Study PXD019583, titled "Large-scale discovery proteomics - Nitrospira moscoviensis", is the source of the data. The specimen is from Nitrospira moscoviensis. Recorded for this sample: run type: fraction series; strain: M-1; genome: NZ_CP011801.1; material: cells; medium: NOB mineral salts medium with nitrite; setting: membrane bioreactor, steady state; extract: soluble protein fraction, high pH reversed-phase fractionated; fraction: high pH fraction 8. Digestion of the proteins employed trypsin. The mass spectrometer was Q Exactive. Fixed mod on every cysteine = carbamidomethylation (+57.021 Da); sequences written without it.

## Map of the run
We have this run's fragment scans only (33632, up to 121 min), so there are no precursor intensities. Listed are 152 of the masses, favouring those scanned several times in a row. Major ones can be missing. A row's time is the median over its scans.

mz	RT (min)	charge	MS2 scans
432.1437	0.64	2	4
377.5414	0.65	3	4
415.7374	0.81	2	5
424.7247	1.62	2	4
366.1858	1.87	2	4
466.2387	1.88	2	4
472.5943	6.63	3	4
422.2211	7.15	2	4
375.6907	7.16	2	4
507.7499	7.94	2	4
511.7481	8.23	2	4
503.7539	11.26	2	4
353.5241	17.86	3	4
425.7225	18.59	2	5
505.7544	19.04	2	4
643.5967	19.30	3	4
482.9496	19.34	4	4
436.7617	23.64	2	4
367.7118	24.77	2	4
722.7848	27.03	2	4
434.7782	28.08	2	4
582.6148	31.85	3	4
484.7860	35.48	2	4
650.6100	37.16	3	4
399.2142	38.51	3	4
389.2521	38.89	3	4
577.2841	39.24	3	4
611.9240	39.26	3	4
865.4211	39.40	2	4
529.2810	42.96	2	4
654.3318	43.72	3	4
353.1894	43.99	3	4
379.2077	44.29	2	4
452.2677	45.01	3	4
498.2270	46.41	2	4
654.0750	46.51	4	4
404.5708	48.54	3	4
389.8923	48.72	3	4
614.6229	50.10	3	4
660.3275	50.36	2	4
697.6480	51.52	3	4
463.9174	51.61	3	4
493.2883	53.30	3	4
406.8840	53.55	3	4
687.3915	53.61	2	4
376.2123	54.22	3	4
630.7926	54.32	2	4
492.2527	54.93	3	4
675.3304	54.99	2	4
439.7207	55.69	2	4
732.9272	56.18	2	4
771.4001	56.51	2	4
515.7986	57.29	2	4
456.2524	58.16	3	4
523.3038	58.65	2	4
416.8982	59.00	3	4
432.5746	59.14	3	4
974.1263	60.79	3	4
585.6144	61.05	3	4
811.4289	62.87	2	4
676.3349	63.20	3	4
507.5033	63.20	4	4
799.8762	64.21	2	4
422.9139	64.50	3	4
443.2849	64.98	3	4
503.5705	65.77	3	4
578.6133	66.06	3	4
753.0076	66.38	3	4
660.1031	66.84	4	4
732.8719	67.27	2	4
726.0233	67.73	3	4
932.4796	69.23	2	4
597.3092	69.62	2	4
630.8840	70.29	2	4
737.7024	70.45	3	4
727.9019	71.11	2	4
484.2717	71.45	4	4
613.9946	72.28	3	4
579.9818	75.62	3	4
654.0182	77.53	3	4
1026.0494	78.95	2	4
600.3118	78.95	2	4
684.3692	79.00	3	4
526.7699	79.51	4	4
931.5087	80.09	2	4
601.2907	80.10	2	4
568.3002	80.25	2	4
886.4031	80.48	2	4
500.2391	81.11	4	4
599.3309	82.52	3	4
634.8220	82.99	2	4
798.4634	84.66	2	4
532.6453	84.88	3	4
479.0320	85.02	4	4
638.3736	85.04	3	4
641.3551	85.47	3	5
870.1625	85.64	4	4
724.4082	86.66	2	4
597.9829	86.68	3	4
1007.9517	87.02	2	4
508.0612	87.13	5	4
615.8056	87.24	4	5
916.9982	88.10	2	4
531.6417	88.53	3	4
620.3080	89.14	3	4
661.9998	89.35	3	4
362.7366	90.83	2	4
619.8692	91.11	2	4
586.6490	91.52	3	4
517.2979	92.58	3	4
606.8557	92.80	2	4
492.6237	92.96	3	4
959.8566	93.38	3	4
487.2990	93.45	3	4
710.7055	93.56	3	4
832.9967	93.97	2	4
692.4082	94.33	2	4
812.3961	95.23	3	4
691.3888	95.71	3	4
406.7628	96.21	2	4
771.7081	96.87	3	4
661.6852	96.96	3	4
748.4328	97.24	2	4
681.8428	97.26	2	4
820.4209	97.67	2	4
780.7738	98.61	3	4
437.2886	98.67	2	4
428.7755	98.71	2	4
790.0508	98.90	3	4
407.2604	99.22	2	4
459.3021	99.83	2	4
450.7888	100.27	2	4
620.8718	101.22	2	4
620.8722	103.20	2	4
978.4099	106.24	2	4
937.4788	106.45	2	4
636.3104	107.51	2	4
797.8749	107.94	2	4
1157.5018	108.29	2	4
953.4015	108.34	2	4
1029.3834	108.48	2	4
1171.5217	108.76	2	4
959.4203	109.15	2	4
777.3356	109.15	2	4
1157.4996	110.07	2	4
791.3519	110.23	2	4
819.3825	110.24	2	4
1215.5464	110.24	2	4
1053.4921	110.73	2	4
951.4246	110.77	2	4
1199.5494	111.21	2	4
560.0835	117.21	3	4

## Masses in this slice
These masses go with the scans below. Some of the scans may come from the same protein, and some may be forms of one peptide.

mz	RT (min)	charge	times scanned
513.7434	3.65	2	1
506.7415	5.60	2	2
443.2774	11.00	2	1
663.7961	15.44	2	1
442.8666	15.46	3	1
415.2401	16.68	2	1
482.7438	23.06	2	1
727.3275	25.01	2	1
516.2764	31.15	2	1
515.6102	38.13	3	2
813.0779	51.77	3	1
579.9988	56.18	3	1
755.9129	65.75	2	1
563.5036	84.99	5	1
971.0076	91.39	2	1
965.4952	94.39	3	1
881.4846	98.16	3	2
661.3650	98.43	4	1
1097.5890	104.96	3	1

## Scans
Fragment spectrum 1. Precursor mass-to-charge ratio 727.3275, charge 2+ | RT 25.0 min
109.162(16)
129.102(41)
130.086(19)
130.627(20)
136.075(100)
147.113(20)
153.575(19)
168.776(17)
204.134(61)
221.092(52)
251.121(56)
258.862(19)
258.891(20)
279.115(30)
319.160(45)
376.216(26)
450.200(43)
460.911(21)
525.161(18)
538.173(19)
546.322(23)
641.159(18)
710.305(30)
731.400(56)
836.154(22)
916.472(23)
Fragment matches: none
Best hit: unknown

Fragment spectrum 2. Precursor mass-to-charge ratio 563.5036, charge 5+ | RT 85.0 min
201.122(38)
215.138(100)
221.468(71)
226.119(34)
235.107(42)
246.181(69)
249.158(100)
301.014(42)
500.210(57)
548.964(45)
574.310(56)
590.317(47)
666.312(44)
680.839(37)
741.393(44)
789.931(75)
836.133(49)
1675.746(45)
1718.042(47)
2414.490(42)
Fragment matches:
246.181	y2 +VK
789.931	y14++
741.393	y20+++
215.138	b2 +TL
Best hit: TLLYTAEKDTVAVLIRGDHEVNEVK
Chance of being right: 60%
Next best: -
Protein: Proline--tRNA ligase (proS, A0A0K2GAC6), if the peptide is right

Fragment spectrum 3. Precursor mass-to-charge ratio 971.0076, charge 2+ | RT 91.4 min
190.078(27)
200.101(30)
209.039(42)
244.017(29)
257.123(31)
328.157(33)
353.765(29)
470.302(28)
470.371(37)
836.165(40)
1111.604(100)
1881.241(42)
Fragment matches:
1111.604	y10
200.101	b3 +AGA
328.157	b4 +Q
257.123	int GAQ
Best hit: AGAQELLM(+15.99)PIASPAELWK
Chance of being right: 60%
Next best: -
Protein: Proline--tRNA ligase (proS, A0A0K2GAC6), if the peptide is right

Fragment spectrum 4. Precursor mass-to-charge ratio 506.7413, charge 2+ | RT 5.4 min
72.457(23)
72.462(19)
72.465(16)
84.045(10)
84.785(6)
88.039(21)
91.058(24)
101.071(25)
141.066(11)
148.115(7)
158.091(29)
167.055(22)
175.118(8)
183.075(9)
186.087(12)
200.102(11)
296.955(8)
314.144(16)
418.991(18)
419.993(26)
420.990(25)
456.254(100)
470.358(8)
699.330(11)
Fragment matches:
175.118	y1 +R
456.254	y4 +PSP
186.087	b2 +NA
314.144	b3 +Q
158.091	a2
84.045	Imm-Q-NH3
88.039	Imm-D
101.071	Imm-Q
Best hit: NAQAGDPSPR
Chance of being right: 90%
Next best: -
Protein: Proline--tRNA ligase (proS, A0A0K2GAC6)

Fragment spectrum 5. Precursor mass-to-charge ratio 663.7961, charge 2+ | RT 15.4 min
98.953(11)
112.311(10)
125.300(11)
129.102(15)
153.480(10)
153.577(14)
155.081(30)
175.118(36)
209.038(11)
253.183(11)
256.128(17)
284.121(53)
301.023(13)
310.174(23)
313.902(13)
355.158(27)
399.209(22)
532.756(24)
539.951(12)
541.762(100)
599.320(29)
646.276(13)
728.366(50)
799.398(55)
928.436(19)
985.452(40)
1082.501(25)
Fragment matches:
175.118	y1 +R
399.209	y3 +SH
599.320	y5 +TV
728.366	y6 +E
799.398	y7 +A
928.436	y8 +E
985.452	y9 +G
1082.501	y10 +P
541.762	y10++
532.756	y10-H2O++
155.081	int PG
284.121	int PGE
355.158	int PGEA
Best hit: EDPGEAETVSHR
Chance of being right: 99%
Next best: -
Protein: Proline--tRNA ligase (proS, A0A0K2GAC6)

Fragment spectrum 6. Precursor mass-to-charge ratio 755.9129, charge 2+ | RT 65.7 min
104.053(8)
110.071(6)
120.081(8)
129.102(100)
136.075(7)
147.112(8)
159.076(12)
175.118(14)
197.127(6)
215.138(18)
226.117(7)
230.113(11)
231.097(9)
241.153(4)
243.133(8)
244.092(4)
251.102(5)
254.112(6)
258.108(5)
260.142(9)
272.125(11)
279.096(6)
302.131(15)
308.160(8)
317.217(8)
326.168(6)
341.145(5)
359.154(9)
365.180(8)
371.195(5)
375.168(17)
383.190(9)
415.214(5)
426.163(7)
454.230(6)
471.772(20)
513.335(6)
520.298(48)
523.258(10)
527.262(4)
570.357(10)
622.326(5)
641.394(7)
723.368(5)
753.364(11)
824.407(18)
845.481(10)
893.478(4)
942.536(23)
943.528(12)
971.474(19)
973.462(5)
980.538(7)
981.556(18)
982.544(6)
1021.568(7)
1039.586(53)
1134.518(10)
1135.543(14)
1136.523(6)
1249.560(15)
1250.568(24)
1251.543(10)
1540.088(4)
Fragment matches:
147.112	y1 +K
317.217	y3 +GL
513.335	y5 +PV
570.357	y6 +G
641.394	y7 +A
845.481	y9 +GF
942.536	y10 +P
471.772	y10++
1039.586	y11 +P
520.298	y11++
243.133	b2 +EL
723.368	b8
129.102	y1-H2O
326.168	b3-H2O
383.190	b4-H2O
454.230	b5-H2O
215.138	a2
226.117	int GAP
230.113	int TGA
527.262	int PPGFAG
120.081	Imm-F
Best hit: ELTGAPPGFAGPVGLK
Chance of being right: 99%
Next best: -
Protein: Proline--tRNA ligase (proS, A0A0K2GAC6)
Probably mixed in: MKDYFAMVYANR, charge 2, m/z 754.85; its peaks: y1 175.118, b2 260.142, b3 375.168, y4 523.258, y5 622.326, y6 753.364, y7 824.407, y8 971.474, y10 1249.560

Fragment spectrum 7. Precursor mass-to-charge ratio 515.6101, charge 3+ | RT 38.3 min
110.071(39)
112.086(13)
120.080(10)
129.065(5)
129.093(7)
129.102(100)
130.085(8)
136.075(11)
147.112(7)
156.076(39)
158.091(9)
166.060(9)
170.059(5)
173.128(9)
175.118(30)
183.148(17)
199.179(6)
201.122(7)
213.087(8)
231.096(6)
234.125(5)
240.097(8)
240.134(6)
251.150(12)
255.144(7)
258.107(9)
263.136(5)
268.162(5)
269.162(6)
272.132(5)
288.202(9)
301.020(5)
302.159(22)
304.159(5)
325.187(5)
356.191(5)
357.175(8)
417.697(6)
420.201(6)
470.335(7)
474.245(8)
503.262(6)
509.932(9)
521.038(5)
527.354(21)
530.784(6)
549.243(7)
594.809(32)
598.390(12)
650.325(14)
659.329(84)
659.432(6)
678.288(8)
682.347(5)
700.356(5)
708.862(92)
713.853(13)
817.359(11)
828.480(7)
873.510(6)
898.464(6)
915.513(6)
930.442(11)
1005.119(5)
Fragment matches:
175.118	y1 +R
420.201	y3 +MN
549.243	y4 +E
678.288	y5 +E
417.697	y6++ +R
530.784	y8++ +II
594.809	y9++ +Q
659.329	y10++ +E
708.862	y11++ +V
158.091	y1-NH3
272.132	y2-NH3
817.359	y6-NH3
930.442	y7-NH3
650.325	y10-H2O++
700.356	y11-NH3++
509.932	p-NH3+++
357.175	int VEQ
112.086	Imm-R-NH3
Best hit: KVEQIIREEMNR
Chance of being right: 99%
Next best: -
Protein: Proline--tRNA ligase (proS, A0A0K2GAC6)

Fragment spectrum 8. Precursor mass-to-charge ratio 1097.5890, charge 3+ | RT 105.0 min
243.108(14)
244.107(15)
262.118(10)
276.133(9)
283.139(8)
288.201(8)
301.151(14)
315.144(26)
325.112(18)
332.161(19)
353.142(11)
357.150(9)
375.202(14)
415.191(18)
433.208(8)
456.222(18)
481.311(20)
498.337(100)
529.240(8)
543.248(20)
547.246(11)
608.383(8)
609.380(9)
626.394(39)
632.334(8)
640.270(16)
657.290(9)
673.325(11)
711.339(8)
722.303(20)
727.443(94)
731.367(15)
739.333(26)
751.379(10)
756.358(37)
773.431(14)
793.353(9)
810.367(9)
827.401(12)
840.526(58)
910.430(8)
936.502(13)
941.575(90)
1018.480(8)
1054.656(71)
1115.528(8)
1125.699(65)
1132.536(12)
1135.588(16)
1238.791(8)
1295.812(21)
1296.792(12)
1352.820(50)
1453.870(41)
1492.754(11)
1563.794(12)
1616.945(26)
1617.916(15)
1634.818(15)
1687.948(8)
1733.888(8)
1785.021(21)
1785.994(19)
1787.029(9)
Fragment matches:
288.201	y2 +LR
498.337	y4 +PL
626.394	y5 +Q
727.443	y6 +T
840.526	y7 +L
941.575	y8 +T
1054.656	y9 +L
1125.699	y10 +A
1238.791	y11 +L
1295.812	y12 +G
1352.820	y13 +G
1453.870	y14 +T
1616.945	y15 +Y
1687.948	y16 +A
1785.021	y17 +P
301.151	b3 +SNV
415.191	b4 +N
543.248	b5 +Q
657.290	b6 +N
756.358	b7 +V
827.401	b8 +A
1132.536	b11 +TGF
481.311	y4-NH3
609.380	y5-NH3
283.139	b3-H2O
640.270	b6-NH3
739.333	b7-NH3
810.367	b8-NH3
910.430	b9-H2O
243.108	int NQ
262.118	int FN
332.161	int PAY
357.150	int NQN
375.202	int LFN
433.208	int PAYT
456.222	int NVNQ
547.246	int PAYTGG
Best hit: SNVNQNVATGFLFNPAYTGGLALTLTQPLLR
Chance of being right: 99%
Next best: -
Protein: Putative Outer membrane efflux protein (NITMOv2_3577, A0A0K2GGL0)

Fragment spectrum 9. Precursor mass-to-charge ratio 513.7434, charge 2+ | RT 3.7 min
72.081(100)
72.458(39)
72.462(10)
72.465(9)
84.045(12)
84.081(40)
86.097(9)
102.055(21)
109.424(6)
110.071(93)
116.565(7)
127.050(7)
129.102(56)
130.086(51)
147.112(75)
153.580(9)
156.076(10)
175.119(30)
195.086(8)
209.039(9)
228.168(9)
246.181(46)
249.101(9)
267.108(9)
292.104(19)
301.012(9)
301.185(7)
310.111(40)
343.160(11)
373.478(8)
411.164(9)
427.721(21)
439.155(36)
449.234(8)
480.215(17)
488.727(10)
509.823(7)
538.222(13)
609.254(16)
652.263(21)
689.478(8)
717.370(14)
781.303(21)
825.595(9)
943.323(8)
Fragment matches:
147.112	y1 +K
246.181	y2 +V
717.370	y6
427.721	y7++ +H
310.111	b3 +GDH
439.155	b4 +E
538.222	b5 +V
652.263	b6 +N
781.303	b7 +E
129.102	y1-H2O
130.086	y1-NH3
228.168	y2-H2O
292.104	b3-H2O
267.108	int HE
343.160	int EVN
480.215	int HEVN
72.081	Imm-V
84.045	Imm-E-H2O
84.081	Imm-K-NH3
102.055	Imm-E
110.071	Imm-H
Best hit: GDHEVNEVK
Chance of being right: 99%
Next best: -
Protein: Proline--tRNA ligase (proS, A0A0K2GAC6)

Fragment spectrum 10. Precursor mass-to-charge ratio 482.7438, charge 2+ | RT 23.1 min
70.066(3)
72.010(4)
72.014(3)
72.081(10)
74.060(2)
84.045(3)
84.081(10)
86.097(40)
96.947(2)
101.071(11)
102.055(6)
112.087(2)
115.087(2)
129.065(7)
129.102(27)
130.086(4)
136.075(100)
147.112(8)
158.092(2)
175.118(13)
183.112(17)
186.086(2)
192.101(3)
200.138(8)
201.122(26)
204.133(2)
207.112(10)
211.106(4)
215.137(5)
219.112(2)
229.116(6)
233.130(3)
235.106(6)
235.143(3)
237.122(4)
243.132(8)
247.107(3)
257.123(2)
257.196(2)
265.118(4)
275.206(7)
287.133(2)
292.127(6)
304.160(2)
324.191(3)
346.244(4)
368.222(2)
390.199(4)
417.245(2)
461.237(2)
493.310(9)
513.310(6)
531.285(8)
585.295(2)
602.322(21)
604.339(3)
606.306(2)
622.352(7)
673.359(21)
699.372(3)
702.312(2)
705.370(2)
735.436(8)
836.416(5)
Fragment matches:
175.118	y1 +R
304.160	y2 +E
417.245	y3 +L
531.285	y4 +N
602.322	y5 +A
673.359	y6 +A
836.416	y7 +Y
129.065	b2 +GA
292.127	b3 +Y
158.092	y1-NH3
287.133	y2-NH3
585.295	y5-NH3
101.071	a2
186.086	int AN
207.112	int AY-CO
215.137	int LE-CO
235.106	int AY
243.132	int LE
257.123	int AAN
84.045	Imm-E-H2O
86.097	Imm-L/I
102.055	Imm-E
112.087	Imm-R-NH3
136.075	Imm-Y
Best hit: GAYAANLER
Chance of being right: 99%
Next best: -
Protein: Proline--tRNA ligase (proS, A0A0K2GAC6)
Probably mixed in: EVLEFAKK, charge 2, m/z 482.28; its peaks: y1 147.112, b2 229.116, y2 275.206, y3 346.244, y4 493.310, y5 622.352, y6 735.436

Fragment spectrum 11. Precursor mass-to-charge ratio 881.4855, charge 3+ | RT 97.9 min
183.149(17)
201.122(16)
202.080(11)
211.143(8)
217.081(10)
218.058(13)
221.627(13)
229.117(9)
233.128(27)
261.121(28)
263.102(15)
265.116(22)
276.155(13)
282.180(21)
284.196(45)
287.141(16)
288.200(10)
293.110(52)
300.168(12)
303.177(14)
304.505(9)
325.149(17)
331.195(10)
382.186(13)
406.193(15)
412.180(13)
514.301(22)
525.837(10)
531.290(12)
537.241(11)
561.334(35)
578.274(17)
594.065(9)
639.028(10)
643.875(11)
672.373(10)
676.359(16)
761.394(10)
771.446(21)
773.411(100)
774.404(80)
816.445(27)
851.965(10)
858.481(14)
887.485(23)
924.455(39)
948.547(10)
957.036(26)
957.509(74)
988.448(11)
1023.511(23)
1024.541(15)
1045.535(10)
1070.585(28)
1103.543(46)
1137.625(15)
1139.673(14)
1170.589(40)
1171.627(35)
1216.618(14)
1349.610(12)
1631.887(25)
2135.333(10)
Fragment matches:
276.155	y2 +EK
578.274	y5 +SQS
774.404	y7 +PV
887.485	y8 +L
1137.625	y10 +HL
1631.887	y14
816.445	y14++
851.965	y15++ +A
957.036	y17++ +PI
284.196	b3 +GII
1171.627	y20-NH3++
282.180	int PIA
382.186	int PFH
Best hit: GIIWPYPIAPFHLHLLPVSQSEK
Chance of being right: 90%
Next best: -
Protein: Proline--tRNA ligase (proS, A0A0K2GAC6)

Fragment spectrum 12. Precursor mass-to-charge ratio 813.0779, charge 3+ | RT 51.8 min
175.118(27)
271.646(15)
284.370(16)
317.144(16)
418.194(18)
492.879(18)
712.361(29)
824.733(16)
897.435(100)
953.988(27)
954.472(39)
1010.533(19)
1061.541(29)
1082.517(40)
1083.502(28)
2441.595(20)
Fragment matches:
175.118	y1 +R
1082.517	y10
897.435	y16++
953.988	y17++ +I
1010.533	y18++ +L
317.144	b3 +TSQ
418.194	b4 +T
712.361	int PTLRED
Best hit: TSQTLIPTLREDPGEAETVSHR
Chance of being right: 90%
Next best: -
Protein: Proline--tRNA ligase (proS, A0A0K2GAC6)

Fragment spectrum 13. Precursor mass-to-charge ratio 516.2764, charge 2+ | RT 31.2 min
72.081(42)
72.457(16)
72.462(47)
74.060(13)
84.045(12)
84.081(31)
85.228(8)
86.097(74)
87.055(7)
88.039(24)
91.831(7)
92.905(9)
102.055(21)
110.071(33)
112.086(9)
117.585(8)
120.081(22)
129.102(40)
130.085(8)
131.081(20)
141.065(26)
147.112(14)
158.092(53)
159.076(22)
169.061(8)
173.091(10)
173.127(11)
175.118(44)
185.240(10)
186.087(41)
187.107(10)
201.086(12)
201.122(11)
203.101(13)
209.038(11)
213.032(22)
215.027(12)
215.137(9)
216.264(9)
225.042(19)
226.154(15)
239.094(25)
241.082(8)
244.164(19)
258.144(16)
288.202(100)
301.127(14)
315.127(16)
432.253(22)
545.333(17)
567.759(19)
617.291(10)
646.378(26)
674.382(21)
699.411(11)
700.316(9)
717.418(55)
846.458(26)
Fragment matches:
175.118	y1 +R
432.253	y4 +ASV
545.333	y5 +L
646.378	y6 +T
717.418	y7 +A
846.458	y8 +E
186.087	b2 +NA
315.127	b3 +E
699.411	y7-H2O
169.061	b2-NH3
87.055	a1
158.092	a2
258.144	int ASV
72.081	Imm-V
74.060	Imm-T
84.045	Imm-E-H2O
86.097	Imm-L/I
102.055	Imm-E
112.086	Imm-R-NH3
Best hit: NAEATLASVR
Chance of being right: 99%
Next best: -
Protein: Putative Outer membrane efflux protein (NITMOv2_3577, A0A0K2GGL0)

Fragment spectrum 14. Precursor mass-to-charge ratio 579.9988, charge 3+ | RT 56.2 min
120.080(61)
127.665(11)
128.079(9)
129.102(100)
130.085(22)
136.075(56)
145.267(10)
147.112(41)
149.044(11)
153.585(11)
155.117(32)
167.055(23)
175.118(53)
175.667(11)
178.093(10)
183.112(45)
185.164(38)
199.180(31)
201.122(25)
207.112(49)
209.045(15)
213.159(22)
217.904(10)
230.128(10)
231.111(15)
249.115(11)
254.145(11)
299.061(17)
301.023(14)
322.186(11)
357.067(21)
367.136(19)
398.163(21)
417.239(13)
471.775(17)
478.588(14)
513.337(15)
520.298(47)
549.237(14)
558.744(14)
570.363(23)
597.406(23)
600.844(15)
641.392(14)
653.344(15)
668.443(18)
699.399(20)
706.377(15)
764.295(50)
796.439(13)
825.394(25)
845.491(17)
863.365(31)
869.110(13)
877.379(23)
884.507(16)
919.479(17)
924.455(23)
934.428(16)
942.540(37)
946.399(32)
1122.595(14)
Compared with scan 6, the neutral mass is about 227.16 Da heavier. Shared peaks include scan 6's y1, y5, y6, y7, y9, y10, y10++ and y11++.
Fragment matches:
147.112	y1 +K
513.337	y5
570.363	y6 +G
641.392	y7 +A
845.491	y9 +GF
942.540	y10 +P
471.775	y10++
520.298	y11++ +P
699.399	b7
796.439	b17++
129.102	y1-H2O
130.085	y1-NH3
653.344	b14-NH3++
120.080	Imm-F
Best hit: VKELTGAPPGFAGPVGLK
Chance of being right: 90%
Next best: -
Protein: Proline--tRNA ligase (proS, A0A0K2GAC6)

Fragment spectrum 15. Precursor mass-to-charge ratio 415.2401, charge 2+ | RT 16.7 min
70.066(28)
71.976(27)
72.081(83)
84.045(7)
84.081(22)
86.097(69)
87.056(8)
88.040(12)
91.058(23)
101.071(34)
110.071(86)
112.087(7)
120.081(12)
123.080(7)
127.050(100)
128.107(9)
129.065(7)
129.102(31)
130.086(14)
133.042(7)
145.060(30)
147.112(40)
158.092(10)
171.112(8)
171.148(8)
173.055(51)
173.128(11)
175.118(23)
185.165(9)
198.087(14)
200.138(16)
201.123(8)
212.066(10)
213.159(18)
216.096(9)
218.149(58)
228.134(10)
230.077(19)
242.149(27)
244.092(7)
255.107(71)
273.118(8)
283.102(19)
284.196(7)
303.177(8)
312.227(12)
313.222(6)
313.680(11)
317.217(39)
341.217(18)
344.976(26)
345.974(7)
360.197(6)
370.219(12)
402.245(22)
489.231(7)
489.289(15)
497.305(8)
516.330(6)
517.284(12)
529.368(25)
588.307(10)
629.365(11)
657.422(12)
Fragment matches:
147.112	y1 +K
218.149	y2 +A
317.217	y3 +V
529.368	y5 +LV
657.422	y7 +GA
173.055	b2 +GD
230.077	b3 +G
129.102	y1-H2O
130.086	y1-NH3
200.138	y2-H2O
201.123	y2-NH3
212.066	b3-H2O
283.102	b4-H2O
145.060	a2
242.149	int GAL
244.092	int DGA
284.196	int ALV
312.227	int LVV
341.217	int GALV
72.081	Imm-V
84.081	Imm-K-NH3
86.097	Imm-L/I
88.040	Imm-D
Best hit: GDGALVVAK
Chance of being right: 99%
Next best: -
Protein: Proline--tRNA ligase (proS, A0A0K2GAC6)
Probably mixed in: RVNFHVENAR, charge 3, m/z 414.55; its peaks: y1 175.118, y3 360.197, b3 370.219, b4 517.284, y5 588.307

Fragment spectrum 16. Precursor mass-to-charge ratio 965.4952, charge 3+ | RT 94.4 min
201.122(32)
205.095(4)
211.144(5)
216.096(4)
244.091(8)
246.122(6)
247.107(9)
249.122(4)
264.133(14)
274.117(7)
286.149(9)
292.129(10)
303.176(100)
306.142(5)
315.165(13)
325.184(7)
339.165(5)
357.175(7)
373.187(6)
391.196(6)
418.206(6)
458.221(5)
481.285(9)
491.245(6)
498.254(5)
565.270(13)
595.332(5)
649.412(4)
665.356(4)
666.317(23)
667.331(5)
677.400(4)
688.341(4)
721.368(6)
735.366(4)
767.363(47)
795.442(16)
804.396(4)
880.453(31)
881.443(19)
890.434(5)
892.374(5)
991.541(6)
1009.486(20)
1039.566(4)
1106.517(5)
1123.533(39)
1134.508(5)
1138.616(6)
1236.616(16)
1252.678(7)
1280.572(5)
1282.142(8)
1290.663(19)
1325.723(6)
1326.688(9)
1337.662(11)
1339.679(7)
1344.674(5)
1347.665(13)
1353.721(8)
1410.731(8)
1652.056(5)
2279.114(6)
Fragment matches:
303.176	y2 +QR
418.206	y3 +D
565.270	y4 +F
666.317	y5 +T
767.363	y6 +T
880.453	y7 +I
1009.486	y8 +E
1123.533	y9 +N
1236.616	y10 +L
1337.662	y11 +T
1290.663	y23++
1347.665	y24++ +N
201.122	b2 +TV
315.165	b3 +N
795.442	b7
1252.678	b12
1353.721	b13 +T
1410.731	b14 +G
286.149	y2-NH3
1106.517	y9-NH3
1282.142	y23-NH3++
1325.723	a13
205.095	int FG
211.144	int PL
216.096	int GGT
244.091	int NE
249.122	int FT
306.142	int TGF
325.184	int NPL
339.165	int LNE-H2O
357.175	int LNE
458.221	int TLNE
481.285	int PLNR
Best hit: TVNPLNRPVFGGTGFTLNEITTFDQR
Chance of being right: 98%
Next best: -
Protein: Putative Outer membrane efflux protein (NITMOv2_3577, A0A0K2GGL0)

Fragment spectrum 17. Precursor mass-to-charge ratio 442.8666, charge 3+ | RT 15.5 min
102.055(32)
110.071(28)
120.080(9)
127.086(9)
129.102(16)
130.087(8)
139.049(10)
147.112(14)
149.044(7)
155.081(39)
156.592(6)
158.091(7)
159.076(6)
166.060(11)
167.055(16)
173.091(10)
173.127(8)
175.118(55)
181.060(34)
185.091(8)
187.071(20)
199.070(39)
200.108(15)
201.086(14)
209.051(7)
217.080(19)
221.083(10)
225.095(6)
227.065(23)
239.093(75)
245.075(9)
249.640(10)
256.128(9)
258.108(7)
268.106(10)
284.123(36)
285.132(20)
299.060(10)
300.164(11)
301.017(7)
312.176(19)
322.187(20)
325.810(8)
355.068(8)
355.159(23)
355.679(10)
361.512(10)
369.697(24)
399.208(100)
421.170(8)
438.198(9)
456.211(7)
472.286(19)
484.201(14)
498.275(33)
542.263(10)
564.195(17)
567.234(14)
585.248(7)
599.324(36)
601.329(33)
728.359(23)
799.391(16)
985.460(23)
The same neutral mass as scan 5, at another charge and at about the same time. The peaks in common include that scan's y1, y3, y5, y6, y7 and y9.
Fragment matches:
175.118	y1 +R
312.176	y2 +H
156.592	y2++
399.208	y3 +S
200.108	y3++
498.275	y4 +V
249.640	y4++
599.324	y5 +T
300.164	y5++
728.359	y6 +E
799.391	y7 +A
985.460	y9 +GE
361.512	y10+++ +P
245.075	b2 +ED
158.091	y1-NH3
355.679	y6-H2O++
456.211	y8-NH3++
227.065	b2-H2O
102.055	a1
217.080	a2
127.086	int PG-CO
155.081	int PG
159.076	int GE-CO
173.091	int EA-CO
187.071	int GE
201.086	int EA
225.095	int SH
258.108	int GEA
284.123	int PGE
355.159	int PGEA
484.201	int PGEAE
585.248	int PGEAET
110.071	Imm-H
Best hit: EDPGEAETVSHR
Chance of being right: 99%
Next best: -
Protein: Proline--tRNA ligase (proS, A0A0K2GAC6)

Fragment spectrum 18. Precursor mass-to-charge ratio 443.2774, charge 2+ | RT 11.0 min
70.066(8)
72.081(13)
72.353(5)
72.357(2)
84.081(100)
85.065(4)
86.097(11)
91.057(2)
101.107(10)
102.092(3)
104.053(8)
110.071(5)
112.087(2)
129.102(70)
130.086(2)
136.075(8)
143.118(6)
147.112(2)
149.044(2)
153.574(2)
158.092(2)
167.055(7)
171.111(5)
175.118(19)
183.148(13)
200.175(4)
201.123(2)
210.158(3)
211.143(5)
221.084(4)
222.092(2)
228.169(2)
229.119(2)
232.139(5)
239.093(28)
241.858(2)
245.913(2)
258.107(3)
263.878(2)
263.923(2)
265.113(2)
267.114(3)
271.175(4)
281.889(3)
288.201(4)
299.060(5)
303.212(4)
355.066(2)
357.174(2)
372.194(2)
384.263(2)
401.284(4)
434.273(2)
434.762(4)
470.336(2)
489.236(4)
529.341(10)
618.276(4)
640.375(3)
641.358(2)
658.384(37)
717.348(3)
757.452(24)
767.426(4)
Fragment matches:
175.118	y1 +R
288.201	y2 +I
401.284	y3 +I
529.341	y4 +Q
658.384	y5 +E
757.452	y6 +V
228.169	b2 +KV
158.092	y1-NH3
271.175	y2-NH3
640.375	y5-H2O
641.358	y5-NH3
210.158	b2-H2O
211.143	b2-NH3
101.107	a1
200.175	a2
434.273	p-H2O++
434.762	p-NH3++
357.174	int VEQ
72.081	Imm-V
84.081	Imm-K-NH3
86.097	Imm-L/I
112.087	Imm-R-NH3
Best hit: KVEQIIR
Chance of being right: 99%
Next best: -
Protein: Proline--tRNA ligase (proS, A0A0K2GAC6)

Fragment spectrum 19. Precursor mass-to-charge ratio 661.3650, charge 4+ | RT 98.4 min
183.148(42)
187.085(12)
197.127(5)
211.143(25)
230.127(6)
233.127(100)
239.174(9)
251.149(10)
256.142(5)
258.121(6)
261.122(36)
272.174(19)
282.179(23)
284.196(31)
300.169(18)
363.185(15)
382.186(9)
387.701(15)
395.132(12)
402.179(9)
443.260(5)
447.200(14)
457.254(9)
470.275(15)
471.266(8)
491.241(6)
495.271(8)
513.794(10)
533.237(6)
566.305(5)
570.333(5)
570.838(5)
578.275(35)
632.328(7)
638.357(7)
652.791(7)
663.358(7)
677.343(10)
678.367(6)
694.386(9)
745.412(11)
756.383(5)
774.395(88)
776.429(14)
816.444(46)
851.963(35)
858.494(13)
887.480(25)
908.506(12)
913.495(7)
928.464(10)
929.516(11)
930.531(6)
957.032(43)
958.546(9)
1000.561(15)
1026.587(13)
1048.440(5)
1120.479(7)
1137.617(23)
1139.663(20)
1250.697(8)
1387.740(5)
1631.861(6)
The same neutral mass as scan 11, at another charge and at about the same time. The peaks in common include scan 11's b3, y5, y7, y8, y10, y14++, y15++ and y17++.
Fragment matches:
363.185	y3 +SEK
491.241	y4 +Q
578.275	y5 +S
677.343	y6 +V
774.395	y7 +P
387.701	y7++
887.480	y8 +L
1000.561	y9 +L
1137.617	y10 +H
1250.697	y11 +L
694.386	y12++ +H
816.444	y14++ +PF
851.963	y15++ +A
908.506	y16++ +I
957.032	y17++ +P
638.357	y17+++
284.196	b3 +GII
470.275	b4 +W
756.383	y7-H2O
183.148	int PI-CO
197.127	int PV
211.143	int PI
233.127	int PY-CO
251.149	int HL
261.122	int PY
272.174	int IW-CO
282.179	int PIA
300.169	int IW
382.186	int PFH
447.200	int WPY
495.271	int PFHL
632.328	int PFHLH
663.358	int PIAPFH
745.412	int PFHLHL
Best hit: GIIWPYPIAPFHLHLLPVSQSEK
Chance of being right: 99%
Next best: -
Protein: Proline--tRNA ligase (proS, A0A0K2GAC6)

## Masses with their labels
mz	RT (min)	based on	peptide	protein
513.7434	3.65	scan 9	GDHEVNEVK	proS
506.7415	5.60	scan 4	NAQAGDPSPR	proS
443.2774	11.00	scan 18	KVEQIIR	proS
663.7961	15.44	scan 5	EDPGEAETVSHR	proS
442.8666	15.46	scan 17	EDPGEAETVSHR	proS
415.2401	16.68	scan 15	GDGALVVAK	proS
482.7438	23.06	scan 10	GAYAANLER	proS
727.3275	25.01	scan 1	not assigned	-
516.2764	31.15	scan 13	NAEATLASVR	Putative Outer membrane efflux protein (A0A0K2GGL0)
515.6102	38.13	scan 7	KVEQIIREEMNR	proS
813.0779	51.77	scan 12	TSQTLIPTLREDPGEAETVSHR	proS
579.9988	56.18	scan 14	VKELTGAPPGFAGPVGLK	proS
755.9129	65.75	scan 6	ELTGAPPGFAGPVGLK	proS
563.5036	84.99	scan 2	TLLYTAEKDTVAVLIRGDHEVNEVK (uncertain)	proS, if the peptide is right
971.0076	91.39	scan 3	AGAQELLM(+15.99)PIASPAELWK (uncertain)	proS, if the peptide is right
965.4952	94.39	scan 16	TVNPLNRPVFGGTGFTLNEITTFDQR	Putative Outer membrane efflux protein (A0A0K2GGL0)
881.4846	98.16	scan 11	GIIWPYPIAPFHLHLLPVSQSEK	proS
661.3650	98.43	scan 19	GIIWPYPIAPFHLHLLPVSQSEK	proS
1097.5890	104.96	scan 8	SNVNQNVATGFLFNPAYTGGLALTLTQPLLR	Putative Outer membrane efflux protein (A0A0K2GGL0)

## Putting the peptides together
- Scans 4, 5, 6, 7, 9, 10, 11, 12, 14, 15, 17, 18 and 19: 11 peptides of Proline--tRNA ligase (proS, A0A0K2GAC6). These scans cover residues 3-24, 52-63, 227-235, 296-304, 322-339, 384-402 and 459-481 of its 567 residues. Scans 2 and 3 may belong here too.
- Scans 8, 13 and 16: 3 peptides of Putative Outer membrane efflux protein (NITMOv2_3577, A0A0K2GGL0). These scans cover residues 95-120, 147-177 and 415-424 of its 520 residues.